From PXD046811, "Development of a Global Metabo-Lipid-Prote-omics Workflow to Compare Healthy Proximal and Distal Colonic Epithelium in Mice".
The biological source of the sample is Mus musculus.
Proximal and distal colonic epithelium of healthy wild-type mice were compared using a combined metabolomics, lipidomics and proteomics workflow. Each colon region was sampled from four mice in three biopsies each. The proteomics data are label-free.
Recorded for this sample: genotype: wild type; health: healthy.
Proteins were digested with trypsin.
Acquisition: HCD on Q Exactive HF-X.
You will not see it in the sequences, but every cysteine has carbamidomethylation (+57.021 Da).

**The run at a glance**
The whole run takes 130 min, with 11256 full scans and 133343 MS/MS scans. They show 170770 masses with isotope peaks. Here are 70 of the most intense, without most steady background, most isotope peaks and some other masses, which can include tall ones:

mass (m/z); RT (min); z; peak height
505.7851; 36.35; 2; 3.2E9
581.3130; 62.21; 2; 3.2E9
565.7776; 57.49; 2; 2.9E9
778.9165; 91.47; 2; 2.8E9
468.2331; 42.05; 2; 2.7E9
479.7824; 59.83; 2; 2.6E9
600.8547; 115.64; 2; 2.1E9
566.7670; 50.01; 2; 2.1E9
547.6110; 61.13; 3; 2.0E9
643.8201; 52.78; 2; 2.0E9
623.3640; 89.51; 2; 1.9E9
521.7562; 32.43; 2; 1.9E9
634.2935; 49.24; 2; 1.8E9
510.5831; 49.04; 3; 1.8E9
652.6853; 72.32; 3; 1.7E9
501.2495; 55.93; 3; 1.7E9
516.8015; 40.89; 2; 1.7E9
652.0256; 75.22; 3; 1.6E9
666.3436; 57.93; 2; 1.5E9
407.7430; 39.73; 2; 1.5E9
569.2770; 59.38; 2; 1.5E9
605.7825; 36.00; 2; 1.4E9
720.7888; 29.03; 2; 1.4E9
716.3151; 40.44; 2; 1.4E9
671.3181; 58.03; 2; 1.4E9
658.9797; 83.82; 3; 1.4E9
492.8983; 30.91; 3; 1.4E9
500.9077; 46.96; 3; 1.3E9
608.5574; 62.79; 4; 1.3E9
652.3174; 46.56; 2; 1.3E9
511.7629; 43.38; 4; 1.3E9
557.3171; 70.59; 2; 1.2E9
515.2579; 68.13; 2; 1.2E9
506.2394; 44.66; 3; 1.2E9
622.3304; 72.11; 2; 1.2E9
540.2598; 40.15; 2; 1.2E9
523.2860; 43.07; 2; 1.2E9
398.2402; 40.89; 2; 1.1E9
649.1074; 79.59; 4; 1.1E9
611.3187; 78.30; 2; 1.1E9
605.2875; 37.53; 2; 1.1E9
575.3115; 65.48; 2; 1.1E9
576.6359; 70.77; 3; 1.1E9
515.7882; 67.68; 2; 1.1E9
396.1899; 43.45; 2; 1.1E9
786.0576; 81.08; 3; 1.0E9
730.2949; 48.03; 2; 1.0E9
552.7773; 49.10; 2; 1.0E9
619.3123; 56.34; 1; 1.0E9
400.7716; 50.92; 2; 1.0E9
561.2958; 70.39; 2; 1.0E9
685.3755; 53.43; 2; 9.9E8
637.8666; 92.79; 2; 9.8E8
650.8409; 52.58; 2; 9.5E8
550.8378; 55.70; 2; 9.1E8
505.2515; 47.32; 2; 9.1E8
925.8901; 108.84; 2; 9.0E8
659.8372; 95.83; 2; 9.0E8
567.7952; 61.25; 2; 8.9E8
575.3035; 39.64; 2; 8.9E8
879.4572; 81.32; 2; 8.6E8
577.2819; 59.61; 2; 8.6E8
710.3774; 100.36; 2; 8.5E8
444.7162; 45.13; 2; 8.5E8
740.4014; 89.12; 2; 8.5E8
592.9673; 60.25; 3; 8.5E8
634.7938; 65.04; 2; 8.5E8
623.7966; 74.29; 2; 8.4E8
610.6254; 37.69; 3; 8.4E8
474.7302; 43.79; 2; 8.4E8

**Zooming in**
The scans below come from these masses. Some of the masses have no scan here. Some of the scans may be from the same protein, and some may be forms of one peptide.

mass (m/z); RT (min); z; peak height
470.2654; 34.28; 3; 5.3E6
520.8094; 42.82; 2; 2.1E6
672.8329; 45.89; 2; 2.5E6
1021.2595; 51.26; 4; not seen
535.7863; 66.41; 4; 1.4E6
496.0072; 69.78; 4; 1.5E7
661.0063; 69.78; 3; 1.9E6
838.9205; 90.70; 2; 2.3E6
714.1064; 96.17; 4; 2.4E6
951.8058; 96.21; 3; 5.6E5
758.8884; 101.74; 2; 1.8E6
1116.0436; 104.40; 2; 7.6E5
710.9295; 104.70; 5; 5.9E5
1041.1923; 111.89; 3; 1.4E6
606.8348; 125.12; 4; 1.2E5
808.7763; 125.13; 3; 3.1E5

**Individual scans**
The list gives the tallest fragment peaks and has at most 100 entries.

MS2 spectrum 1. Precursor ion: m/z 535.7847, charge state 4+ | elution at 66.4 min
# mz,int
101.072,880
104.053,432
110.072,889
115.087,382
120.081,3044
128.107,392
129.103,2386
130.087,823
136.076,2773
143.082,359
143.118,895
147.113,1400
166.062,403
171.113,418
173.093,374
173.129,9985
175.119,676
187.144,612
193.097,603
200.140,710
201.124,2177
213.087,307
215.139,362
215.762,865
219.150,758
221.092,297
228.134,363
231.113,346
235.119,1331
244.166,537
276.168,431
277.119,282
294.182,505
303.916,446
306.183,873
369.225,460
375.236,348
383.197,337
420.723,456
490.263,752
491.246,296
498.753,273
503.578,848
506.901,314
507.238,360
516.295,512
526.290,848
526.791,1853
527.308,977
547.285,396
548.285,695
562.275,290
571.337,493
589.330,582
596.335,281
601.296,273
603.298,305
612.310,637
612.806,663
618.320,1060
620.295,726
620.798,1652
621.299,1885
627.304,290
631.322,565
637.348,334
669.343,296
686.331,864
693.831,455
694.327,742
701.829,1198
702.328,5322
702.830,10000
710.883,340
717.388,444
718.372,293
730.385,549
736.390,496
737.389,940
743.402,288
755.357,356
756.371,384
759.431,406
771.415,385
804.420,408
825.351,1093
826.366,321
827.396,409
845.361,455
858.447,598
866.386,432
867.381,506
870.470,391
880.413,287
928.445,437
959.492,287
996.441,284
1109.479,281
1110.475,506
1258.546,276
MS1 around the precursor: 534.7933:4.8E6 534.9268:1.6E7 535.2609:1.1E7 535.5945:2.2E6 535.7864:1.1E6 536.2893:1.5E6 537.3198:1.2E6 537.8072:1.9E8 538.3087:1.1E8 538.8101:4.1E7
Labelled peaks:
  618.320 y5
  101.072 imm Q
  490.263 y4
  548.285 b10²⁺
  175.119 y1
  612.806 b11²⁺+i
  612.310 b11²⁺
  717.388 y6
  104.053 imm M
  276.168 y2
  804.420 y7
  375.236 y3
  498.753 b9²⁺
  601.296 y5-NH3
Hits:
#1 KGNKEPNPMVQLSVQDVTR	fairly confident, 90%

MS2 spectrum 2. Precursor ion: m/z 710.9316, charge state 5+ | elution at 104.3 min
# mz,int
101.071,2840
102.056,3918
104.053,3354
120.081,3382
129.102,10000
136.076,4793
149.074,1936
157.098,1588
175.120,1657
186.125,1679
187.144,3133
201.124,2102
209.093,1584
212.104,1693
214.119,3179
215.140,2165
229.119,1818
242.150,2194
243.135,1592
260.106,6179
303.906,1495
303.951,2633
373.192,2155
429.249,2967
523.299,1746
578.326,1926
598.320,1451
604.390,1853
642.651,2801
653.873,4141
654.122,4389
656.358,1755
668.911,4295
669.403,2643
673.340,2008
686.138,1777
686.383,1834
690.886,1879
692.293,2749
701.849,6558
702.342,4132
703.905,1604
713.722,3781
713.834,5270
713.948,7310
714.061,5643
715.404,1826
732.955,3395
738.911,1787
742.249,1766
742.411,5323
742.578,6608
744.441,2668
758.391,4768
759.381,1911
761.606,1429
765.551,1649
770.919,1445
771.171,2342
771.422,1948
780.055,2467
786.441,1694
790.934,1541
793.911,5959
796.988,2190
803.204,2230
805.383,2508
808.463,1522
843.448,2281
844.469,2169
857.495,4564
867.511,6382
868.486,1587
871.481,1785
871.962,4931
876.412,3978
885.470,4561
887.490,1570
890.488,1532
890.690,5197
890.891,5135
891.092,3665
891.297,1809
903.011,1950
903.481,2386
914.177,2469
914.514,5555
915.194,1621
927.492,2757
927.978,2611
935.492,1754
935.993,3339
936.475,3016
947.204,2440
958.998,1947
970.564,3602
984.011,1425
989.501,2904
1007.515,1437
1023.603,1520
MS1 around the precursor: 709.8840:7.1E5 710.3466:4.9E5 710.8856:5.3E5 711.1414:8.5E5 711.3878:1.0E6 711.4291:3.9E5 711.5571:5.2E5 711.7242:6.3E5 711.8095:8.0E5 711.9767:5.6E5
Labelled peaks: no assignments
Hits: unidentified

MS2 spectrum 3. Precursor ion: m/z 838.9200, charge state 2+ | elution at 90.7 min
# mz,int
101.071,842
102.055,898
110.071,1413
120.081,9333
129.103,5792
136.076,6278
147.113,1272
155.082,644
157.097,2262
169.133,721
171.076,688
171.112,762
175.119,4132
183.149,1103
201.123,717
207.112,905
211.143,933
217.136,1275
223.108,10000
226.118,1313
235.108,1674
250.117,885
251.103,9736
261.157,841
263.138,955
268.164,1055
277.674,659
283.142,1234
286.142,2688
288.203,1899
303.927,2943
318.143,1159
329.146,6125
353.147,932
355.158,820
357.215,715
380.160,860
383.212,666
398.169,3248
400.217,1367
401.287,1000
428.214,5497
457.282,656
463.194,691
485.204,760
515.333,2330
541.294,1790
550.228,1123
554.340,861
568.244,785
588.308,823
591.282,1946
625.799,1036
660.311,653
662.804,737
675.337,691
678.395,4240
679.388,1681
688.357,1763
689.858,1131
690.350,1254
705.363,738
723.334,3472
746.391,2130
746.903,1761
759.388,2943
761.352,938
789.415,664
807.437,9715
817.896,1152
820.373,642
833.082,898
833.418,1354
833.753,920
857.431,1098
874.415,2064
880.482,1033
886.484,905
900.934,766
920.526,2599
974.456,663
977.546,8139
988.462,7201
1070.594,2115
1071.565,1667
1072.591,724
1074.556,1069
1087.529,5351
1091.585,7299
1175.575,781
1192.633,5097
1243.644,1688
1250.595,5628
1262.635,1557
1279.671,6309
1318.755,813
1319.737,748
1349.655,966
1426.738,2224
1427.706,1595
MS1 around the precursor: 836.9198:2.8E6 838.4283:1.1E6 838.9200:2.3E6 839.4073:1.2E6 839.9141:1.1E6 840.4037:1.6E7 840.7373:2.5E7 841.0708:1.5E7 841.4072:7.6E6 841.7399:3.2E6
Labelled peaks:
  223.108 a2
  251.103 b2
  807.437 y6
  120.081 imm F
  977.546 y8
  1091.585 y9
  1279.671 y11
  136.076 imm Y
  1192.633 y10
  678.395 y5
  175.119 y1
  398.169 b3
  920.526 y7
  515.333 y4
  1426.738 y12
  288.203 y2
  235.108 internal-FS
  1262.635 y11-NH3
  1074.556 y9-NH3
  401.287 y3
  207.112 internal-FS-CO
  102.055 imm E
  380.160 b3-H2O
  588.308 y10-NH3²⁺
  568.244 b5-H2O
  171.112 internal-GI
  485.204 b4
  705.363 y12-NH3²⁺
Hits:
#1 SYFSTNGIEYNIIR	confident, 99%

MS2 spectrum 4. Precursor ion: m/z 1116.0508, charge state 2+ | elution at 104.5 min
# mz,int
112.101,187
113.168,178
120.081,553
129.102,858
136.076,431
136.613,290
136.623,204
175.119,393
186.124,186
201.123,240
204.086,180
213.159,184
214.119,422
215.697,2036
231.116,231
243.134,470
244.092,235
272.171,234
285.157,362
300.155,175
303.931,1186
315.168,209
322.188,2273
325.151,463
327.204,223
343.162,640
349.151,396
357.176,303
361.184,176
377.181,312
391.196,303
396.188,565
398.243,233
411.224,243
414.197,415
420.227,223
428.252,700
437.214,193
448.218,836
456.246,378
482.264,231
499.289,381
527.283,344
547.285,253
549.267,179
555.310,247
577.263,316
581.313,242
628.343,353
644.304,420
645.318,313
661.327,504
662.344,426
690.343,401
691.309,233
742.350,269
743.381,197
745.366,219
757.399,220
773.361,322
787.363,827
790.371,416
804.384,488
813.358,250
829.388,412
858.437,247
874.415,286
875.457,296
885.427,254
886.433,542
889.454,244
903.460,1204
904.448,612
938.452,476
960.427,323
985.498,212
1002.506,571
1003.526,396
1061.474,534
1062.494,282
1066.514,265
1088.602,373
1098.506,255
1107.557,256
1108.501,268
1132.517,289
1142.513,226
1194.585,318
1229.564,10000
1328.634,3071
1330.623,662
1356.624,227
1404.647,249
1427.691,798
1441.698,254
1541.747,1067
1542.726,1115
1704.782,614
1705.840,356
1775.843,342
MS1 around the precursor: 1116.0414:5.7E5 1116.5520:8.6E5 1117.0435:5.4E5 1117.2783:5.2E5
Labelled peaks:
  1229.564 y11
  1328.634 y12
  322.188 y2
  903.460 b9
  1541.747 y14
  448.218 internal-VAYN
  787.363 b8-NH3
  1427.691 y13
  428.252 a5
  343.162 internal-EGGV
  120.081 imm F
  886.433 b9-NH3
  1061.474 y9
  804.384 b8
  243.134 b2
  136.076 imm Y
  214.119 internal-NV
  829.388 y7
  690.343 b7
  349.151 internal-AYN
  175.119 y1
  499.289 a6
  456.246 b5
  285.157 internal-GGVA
  527.283 b6
  1775.843 y16
  960.427 y8
  377.181 internal-YNV
  391.196 internal-GVAY
  357.176 b4
  875.457 a9
  1132.517 y10
  742.350 y6
  244.092 internal-EGG
  985.498 b10-NH3
  437.214 y3
  186.124 internal-NV-CO
  300.155 b3
Hits:
#1 LEGGVAYNVVPATMSASFDFR	fairly confident, 90%

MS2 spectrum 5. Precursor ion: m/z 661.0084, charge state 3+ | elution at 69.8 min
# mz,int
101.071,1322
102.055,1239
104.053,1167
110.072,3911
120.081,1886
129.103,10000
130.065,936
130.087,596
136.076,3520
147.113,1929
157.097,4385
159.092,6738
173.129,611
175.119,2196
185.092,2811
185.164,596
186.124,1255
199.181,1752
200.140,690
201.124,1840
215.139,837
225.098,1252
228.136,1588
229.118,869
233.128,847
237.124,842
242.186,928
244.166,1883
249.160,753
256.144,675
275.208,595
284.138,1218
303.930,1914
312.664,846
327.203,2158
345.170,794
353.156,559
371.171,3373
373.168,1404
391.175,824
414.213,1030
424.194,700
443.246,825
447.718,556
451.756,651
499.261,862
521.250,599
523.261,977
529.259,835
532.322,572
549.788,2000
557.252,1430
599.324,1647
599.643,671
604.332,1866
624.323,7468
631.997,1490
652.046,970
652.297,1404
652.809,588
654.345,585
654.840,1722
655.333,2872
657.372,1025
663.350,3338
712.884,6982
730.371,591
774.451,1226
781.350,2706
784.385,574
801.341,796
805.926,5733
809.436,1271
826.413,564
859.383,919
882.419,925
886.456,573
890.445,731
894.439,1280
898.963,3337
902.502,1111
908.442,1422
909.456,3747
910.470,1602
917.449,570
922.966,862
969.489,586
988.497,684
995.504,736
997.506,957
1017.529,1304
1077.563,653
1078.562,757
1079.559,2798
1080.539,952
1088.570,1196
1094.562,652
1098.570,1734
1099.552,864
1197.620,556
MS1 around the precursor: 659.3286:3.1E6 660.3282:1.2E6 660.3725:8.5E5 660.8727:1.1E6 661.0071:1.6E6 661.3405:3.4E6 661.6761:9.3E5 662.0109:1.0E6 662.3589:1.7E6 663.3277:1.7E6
Labelled peaks:
  624.323 y6
  712.884 y14²⁺
  159.092 imm W
  805.926 y15²⁺
  157.097 a2
  110.072 imm H
  371.171 b3
  663.350 y13²⁺
  898.963 y16²⁺
  655.333 precursor-NH3³⁺
  185.092 b2
  175.119 y1
  327.203 internal-VQV
  549.788 y11²⁺
  201.124 internal-VT
  1098.570 y11
  654.840 y13-NH3²⁺
  599.324 y12²⁺
  228.136 internal-VQ
  631.997 y17³⁺
  557.252 b4
  373.168 internal-WW
  101.071 imm Q
  809.436 y8
  186.124 internal-GK
  284.138 internal-PW
  414.213 internal-WVQ
  997.506 y10
  1080.539 y11-H2O
  499.261 y10²⁺
  312.664 y6²⁺
  529.259 a4
  345.170 internal-WW-CO
  890.445 y16-NH3²⁺
  200.140 internal-VQ-CO
  256.144 internal-PW-CO
  599.643 y16³⁺
  173.129 internal-VT-CO
  654.345 y13-H2O²⁺
  784.385 b6
  353.156 b3-H2O
  1197.620 y12
Hits:
#1 SPWWVQVTSTGKPGHASR	confident, 99%

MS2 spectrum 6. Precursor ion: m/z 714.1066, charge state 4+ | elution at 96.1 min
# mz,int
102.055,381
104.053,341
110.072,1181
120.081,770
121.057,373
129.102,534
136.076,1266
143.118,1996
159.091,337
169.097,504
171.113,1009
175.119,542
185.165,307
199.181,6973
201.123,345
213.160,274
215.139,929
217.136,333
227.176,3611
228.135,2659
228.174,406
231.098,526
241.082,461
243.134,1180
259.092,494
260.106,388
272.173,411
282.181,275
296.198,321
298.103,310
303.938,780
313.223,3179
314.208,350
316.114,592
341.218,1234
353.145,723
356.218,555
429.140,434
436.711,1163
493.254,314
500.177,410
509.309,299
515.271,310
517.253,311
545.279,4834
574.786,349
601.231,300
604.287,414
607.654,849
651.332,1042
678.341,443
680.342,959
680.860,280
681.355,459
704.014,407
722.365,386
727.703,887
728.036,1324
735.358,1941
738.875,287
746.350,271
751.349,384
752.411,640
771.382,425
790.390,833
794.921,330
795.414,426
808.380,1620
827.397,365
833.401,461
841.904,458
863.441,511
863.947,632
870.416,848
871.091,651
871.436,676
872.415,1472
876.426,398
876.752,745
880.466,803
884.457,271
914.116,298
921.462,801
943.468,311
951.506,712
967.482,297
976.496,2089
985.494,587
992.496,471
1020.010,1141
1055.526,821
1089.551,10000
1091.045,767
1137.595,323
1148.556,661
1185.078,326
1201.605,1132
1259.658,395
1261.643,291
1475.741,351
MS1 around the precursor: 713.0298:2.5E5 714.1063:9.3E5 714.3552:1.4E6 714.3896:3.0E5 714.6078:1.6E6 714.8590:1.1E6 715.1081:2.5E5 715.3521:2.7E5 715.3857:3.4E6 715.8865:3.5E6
Labelled peaks:
  199.181 a2
  227.176 b2
  976.496 y16²⁺
  735.358 y6
  872.415 y7
  728.036 y19³⁺+i
  136.076 imm Y
  110.072 imm H
  436.711 y7²⁺
  1020.010 y17²⁺
  651.332 y16³⁺
  680.342 y17³⁺
  727.703 y19³⁺
  790.390 y21³⁺
  1055.526 y18²⁺
  1091.045 y19²⁺
  1148.556 y9
  863.947 y14²⁺+i
  316.114 internal-EEG
  985.494 y8
  356.218 b3
  175.119 y1
  863.441 y14²⁺
  833.401 y22³⁺
  681.355 y11²⁺+i
  678.341 y5
  771.382 y20³⁺
  272.173 y2
  704.014 y18³⁺
  876.426 y23³⁺
  260.106 internal-GMA
  102.055 imm E
  1475.741 y12
  574.786 y9²⁺
  104.053 imm M
  159.091 imm W
  794.921 y13²⁺
  1185.078 y21²⁺
  493.254 y8²⁺
  298.103 internal-EEG-H2O
  515.271 y4
  914.116 y24³⁺
  967.482 y16-H2O²⁺
  1261.643 y10
  680.860 y11²⁺
Hits:
#1 ILEEGMAASPEHIDVIYLHGYGWPR	confident, 99%
Looks chimeric with: IISYAQGFM[+15.9949]LLR (2+, m/z 714.39): b3 314.208, y6 752.411, y7 880.466, y8 951.506, y10 1201.605

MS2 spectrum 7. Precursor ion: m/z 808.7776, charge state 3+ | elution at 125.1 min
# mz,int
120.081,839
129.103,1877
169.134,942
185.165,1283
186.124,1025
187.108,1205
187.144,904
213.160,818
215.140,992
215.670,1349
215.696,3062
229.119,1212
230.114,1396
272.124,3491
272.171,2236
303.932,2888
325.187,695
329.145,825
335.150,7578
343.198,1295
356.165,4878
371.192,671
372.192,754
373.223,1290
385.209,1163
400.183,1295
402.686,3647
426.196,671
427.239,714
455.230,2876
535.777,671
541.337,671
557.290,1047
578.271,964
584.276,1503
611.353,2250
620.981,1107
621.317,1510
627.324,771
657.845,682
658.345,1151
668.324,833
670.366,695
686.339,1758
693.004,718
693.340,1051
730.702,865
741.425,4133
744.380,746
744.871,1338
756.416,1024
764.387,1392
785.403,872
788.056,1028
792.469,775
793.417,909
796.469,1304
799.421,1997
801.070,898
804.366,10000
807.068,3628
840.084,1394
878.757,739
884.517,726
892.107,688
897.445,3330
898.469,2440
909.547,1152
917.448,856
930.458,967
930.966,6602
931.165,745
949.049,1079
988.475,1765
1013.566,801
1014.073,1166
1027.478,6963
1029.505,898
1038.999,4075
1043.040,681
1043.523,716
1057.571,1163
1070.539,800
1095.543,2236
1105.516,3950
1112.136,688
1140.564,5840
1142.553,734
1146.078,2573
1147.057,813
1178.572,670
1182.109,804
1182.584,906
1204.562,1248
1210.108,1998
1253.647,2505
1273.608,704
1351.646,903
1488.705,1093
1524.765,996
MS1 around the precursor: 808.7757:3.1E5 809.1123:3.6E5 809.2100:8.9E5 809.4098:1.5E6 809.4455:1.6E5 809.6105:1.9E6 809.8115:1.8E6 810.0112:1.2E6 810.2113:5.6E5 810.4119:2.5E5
Labelled peaks:
  741.425 y20³⁺
  272.124 a3
  898.469 b17-H2O²⁺
  611.353 y5
  272.171 y2
  796.469 y7
  1014.073 y18²⁺+i
  909.547 y8
  949.049 y17²⁺
  120.081 imm F
  1013.566 y18²⁺
  792.469 y14²⁺
  884.517 y16²⁺
Hits:
#1 SDPVEEAIKFAQTVIGKPIEPR	fairly confident, 90%

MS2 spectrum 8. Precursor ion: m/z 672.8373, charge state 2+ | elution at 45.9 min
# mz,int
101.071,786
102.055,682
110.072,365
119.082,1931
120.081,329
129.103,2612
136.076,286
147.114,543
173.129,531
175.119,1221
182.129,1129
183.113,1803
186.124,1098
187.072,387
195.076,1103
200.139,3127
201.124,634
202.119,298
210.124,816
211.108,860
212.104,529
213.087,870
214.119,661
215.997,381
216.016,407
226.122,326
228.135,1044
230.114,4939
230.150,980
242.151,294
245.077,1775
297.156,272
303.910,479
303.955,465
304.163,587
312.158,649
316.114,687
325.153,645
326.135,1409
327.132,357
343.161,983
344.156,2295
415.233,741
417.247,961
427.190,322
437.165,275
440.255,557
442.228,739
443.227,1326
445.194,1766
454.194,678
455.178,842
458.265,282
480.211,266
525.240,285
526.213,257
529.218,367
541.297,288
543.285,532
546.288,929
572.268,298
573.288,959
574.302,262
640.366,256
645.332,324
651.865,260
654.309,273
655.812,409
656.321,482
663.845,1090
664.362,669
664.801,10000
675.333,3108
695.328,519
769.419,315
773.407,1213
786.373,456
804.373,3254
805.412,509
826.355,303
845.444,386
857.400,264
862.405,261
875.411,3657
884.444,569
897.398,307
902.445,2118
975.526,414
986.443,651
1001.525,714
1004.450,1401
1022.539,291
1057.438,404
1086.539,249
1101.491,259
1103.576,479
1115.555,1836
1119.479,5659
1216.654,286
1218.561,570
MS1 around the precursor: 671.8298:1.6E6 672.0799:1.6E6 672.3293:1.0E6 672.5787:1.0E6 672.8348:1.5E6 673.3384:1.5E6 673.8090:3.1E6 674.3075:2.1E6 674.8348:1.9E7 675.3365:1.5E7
Labelled peaks:
  230.114 b2
  344.156 b3
  902.445 y8
  1115.555 y10
  445.194 y4
  443.227 b4
  773.407 y7
  343.161 internal-NVE
  573.288 y5
  213.087 b2-NH3
  101.071 imm Q
  415.233 a4
  442.228 b8-NH3²⁺
  1001.525 y9
  102.055 imm E
  312.158 internal-PDV
  325.153 internal-NVE-H2O
  884.444 y8-H2O
  212.104 b2-H2O
  656.321 y6-H2O
  327.132 b3-NH3
  427.190 y4-H2O
  202.119 a2
  572.268 b5
  458.265 internal-EVTK
  654.309 b6-NH3
Hits:
#1 TQNVEVTKPDVD	confident, 99%

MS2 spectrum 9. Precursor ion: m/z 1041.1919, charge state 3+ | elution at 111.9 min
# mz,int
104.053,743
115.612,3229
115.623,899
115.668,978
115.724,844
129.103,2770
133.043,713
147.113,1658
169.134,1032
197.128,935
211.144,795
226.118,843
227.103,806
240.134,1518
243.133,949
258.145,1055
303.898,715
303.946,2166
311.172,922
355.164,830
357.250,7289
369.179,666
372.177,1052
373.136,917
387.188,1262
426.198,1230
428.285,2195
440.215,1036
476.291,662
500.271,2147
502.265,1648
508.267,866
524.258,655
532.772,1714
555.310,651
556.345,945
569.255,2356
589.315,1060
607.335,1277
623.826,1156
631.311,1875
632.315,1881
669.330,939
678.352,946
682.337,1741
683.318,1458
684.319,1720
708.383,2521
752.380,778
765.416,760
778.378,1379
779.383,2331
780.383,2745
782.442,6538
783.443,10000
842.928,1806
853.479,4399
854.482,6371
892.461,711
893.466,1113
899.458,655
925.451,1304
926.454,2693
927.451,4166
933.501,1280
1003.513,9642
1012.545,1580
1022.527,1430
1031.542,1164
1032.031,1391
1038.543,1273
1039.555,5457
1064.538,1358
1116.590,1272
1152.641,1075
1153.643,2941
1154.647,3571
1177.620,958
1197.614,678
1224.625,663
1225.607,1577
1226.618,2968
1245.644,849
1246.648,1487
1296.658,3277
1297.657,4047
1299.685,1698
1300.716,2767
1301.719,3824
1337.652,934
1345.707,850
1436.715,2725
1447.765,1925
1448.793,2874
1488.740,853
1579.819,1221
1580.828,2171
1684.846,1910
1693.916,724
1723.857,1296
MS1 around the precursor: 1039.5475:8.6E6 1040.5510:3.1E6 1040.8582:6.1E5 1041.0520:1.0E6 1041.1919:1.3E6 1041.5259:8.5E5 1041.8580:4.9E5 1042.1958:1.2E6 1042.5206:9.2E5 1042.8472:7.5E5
Labelled peaks: no assignments
Hits: unidentified

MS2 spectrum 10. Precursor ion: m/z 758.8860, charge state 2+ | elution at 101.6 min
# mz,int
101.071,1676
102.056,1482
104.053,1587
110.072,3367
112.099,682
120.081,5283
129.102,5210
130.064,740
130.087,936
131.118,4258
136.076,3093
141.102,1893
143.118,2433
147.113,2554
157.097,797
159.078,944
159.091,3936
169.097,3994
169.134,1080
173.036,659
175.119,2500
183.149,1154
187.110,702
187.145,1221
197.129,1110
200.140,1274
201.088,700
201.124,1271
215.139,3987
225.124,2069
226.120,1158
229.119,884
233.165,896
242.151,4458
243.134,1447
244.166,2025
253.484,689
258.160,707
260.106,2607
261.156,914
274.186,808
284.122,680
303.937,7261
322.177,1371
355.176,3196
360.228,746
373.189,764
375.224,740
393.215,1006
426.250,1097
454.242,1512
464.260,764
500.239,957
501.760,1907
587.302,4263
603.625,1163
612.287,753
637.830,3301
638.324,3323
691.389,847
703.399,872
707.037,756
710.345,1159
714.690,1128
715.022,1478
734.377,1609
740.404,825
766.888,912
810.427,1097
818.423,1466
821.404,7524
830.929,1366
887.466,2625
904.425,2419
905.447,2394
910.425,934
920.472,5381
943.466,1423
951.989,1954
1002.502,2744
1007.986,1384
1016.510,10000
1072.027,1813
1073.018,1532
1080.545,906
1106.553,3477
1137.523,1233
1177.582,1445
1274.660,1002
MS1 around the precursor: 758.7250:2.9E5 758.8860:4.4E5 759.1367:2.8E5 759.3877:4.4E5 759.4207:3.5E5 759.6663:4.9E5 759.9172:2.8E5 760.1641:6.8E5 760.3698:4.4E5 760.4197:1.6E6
Labelled peaks:
  821.404 y7
  920.472 y8
  120.081 imm F
  129.102 y1-H2O
  587.302 y5
  215.139 a2
  159.091 imm W
  1106.553 y9
  637.830 y11²⁺
  355.176 internal-PAW
  147.113 y1
  225.124 b2-H2O
  734.377 y6
  454.242 internal-PAWV
  102.056 a1
  243.134 b2
  1177.582 y10
  322.177 b3-H2O
  393.215 b4-H2O
  130.087 y1-NH3
  373.189 internal-WVS
  375.224 y3
Hits:
#1 ELPAWVSFPDVEK	confident, 99%

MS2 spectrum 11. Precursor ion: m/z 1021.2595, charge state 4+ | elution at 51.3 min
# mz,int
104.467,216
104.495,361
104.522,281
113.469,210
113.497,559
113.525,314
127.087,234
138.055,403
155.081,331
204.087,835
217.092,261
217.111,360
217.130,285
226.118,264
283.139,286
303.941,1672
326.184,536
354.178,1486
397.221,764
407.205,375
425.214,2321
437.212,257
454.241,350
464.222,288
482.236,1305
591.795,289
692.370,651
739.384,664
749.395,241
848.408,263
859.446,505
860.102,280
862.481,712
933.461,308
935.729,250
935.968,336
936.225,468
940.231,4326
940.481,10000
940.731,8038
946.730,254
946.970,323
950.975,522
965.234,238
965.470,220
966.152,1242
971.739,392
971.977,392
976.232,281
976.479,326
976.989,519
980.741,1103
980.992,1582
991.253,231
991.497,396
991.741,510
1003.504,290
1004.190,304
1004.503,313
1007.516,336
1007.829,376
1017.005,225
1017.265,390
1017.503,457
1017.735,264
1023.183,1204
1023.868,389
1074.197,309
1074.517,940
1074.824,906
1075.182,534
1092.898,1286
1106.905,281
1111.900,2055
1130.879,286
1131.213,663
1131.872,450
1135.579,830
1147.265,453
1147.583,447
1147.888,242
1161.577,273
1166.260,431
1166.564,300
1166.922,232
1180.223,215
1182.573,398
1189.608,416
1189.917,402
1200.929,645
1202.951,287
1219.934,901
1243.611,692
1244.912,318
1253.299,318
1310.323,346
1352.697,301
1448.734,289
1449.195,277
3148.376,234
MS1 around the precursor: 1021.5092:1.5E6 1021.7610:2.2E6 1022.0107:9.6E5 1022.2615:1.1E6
Labelled peaks: no assignments
Hits: unassigned

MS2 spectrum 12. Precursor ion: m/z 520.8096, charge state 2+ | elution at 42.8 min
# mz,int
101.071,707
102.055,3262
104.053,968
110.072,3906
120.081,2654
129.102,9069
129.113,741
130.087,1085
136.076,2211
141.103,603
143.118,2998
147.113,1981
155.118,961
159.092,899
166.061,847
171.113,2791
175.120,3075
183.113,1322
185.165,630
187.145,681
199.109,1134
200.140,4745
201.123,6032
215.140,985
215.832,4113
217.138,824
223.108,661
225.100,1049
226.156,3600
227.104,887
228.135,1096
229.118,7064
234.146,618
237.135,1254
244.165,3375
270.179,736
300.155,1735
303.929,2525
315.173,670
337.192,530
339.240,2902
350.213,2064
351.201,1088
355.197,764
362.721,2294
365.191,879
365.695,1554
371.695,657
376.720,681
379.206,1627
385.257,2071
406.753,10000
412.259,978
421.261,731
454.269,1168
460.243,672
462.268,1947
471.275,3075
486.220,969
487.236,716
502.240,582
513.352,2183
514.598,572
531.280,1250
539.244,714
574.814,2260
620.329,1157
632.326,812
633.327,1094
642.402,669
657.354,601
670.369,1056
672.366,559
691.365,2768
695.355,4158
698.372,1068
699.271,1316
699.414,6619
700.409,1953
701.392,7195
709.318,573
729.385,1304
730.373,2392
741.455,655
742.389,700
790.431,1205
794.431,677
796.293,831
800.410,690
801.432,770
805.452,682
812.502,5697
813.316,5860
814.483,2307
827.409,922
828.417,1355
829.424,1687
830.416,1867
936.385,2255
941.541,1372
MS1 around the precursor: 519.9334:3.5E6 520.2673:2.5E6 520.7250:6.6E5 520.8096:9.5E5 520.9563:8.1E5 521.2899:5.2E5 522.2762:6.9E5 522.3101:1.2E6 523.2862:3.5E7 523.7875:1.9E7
Labelled peaks:
  406.753 y7²⁺
  229.118 b2
  699.414 y6
  201.123 a2
  812.502 y7
  102.055 imm E
  175.120 y1
  471.275 y8²⁺
  339.240 internal-KPL
  513.352 y4
  385.257 y3
  350.213 y6²⁺
  462.268 y8-H2O²⁺
  300.155 internal-ELG
  941.541 y8
  355.197 internal-EKP
  129.113 imm R
  642.402 y5
Hits:
#1 VELGEKPLR	confident, 99%
Looks chimeric with: MLREPAEPTASEPK (3+, m/z 519.27): y1 147.113, y2 244.165, y4 460.243, y5 531.280, y6 632.326, b6 698.372, y7 729.385, b7 827.409

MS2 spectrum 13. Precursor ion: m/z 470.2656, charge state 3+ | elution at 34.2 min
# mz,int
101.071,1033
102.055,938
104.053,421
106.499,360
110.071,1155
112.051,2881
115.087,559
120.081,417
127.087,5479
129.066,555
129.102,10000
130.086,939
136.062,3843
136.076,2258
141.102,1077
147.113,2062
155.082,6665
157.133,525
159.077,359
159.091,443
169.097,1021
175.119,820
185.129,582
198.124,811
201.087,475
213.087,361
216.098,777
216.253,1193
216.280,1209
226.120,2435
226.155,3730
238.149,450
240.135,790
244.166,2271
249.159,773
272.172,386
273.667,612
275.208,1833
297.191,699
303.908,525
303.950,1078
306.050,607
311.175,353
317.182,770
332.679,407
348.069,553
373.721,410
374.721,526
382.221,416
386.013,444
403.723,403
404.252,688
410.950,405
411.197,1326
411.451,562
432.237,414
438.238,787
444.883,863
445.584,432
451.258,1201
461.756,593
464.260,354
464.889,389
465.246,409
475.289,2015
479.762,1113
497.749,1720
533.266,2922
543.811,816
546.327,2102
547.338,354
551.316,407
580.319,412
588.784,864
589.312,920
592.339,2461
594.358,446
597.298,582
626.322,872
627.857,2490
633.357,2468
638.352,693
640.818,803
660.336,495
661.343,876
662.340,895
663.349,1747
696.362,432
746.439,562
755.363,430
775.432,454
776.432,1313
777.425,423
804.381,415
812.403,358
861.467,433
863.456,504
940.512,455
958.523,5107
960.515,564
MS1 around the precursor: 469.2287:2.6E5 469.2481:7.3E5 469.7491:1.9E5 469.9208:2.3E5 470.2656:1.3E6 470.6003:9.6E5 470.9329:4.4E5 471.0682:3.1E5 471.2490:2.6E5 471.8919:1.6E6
Labelled peaks:
  129.102 y1-H2O
  155.082 b2
  127.087 a2
  958.523 y9
  226.155 internal-PK
  627.857 y12²⁺
  633.357 y6
  592.339 y11²⁺
  226.120 b3
  546.327 y5
  147.113 y1
  475.289 y4
  275.208 y2
  663.349 b7
  776.432 b8
  451.258 y13³⁺
  479.762 y9²⁺
  141.102 internal-PA-CO
  169.097 internal-PA
  130.086 y1-NH3
  102.055 imm E
  543.811 y10²⁺
  198.124 a3
  438.238 internal-PKPD
  317.182 y6²⁺
  297.191 internal-APK
  638.352 internal-PKPDLS
  404.252 y3
  273.667 y5²⁺
  746.439 y7
  863.456 b9
  201.087 internal-AE
  940.512 y9-H2O
  238.149 y4²⁺
  861.467 y8
  432.237 b9²⁺
  373.721 y7²⁺
  551.316 internal-PKPDL
  213.087 internal-PD
  159.077 internal-SA
  464.260 precursor-H2O³⁺
Hits:
#1 GPAPKPDLSAAEKK	confident, 99%

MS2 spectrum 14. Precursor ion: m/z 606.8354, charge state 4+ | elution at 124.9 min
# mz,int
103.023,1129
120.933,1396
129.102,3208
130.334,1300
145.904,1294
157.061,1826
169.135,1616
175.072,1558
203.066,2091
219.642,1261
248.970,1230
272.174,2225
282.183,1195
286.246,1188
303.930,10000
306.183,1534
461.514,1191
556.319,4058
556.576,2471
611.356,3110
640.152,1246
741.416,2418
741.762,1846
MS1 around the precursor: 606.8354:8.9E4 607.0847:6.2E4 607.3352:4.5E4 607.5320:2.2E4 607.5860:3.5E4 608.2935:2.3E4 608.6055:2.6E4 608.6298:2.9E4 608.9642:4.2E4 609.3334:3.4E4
The same neutral mass as scan 7, at another charge and at about the same time. Shared peaks include that scan's y2, y5 and y20³⁺.
Labelled peaks:
  556.319 y20⁴⁺
  611.356 y5
  741.416 y20³⁺
  272.174 y2
  203.066 b2
  175.072 a2
  306.183 y5²⁺
Hits:
#1 SDPVEEAIKFAQTVIGKPIEPR	tentative, 60%

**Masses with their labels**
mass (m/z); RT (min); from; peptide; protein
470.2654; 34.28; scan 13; GPAPKPDLSAAEKK; Cd2ap
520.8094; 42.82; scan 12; VELGEKPLR; Esyt1
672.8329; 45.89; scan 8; TQNVEVTKPDVD; Cd2ap
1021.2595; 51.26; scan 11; unknown; -
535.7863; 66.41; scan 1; KGNKEPNPMVQLSVQDVTR; Esyt1
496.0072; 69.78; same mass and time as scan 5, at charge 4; SPWWVQVTSTGKPGHASR; a variant or close relative of Acy1
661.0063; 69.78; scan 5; SPWWVQVTSTGKPGHASR; a variant or close relative of Acy1
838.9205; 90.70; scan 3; SYFSTNGIEYNIIR; Gba1
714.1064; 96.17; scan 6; ILEEGMAASPEHIDVIYLHGYGWPR; Ehhadh
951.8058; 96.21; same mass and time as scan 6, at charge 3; ILEEGMAASPEHIDVIYLHGYGWPR; Ehhadh
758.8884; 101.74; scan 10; ELPAWVSFPDVEK; Esyt1
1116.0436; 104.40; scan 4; LEGGVAYNVVPATMSASFDFR; Acy1
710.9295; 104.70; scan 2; unknown; -
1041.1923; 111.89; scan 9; unknown; -
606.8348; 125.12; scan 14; SDPVEEAIKFAQTVIGKPIEPR (uncertain); Ehhadh, if the peptide is right
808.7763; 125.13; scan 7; SDPVEEAIKFAQTVIGKPIEPR; Ehhadh

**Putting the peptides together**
- Scans 1, 10 and 12: 3 peptides of Extended synaptotagmin-1 (Esyt1, Q3U7R1). These scans cover residues 116-128, 174-182 and 484-502 of its 1092 residues.
- Scans 4 and 5: 2 peptides of Aminoacylase-1 (Acy1, Q99JW2) or of its close relatives.
- Scans 6 and 7: 2 peptides of Peroxisomal bifunctional enzyme (Ehhadh, Q9DBM2). These scans cover residues 173-194 and 629-653 of its 718 residues. Scan 14 may belong here too.
- Scans 8 and 13: 2 peptides of CD2-associated protein (Cd2ap, Q9JLQ0). These scans cover residues 254-265 and 347-360 of its 637 residues.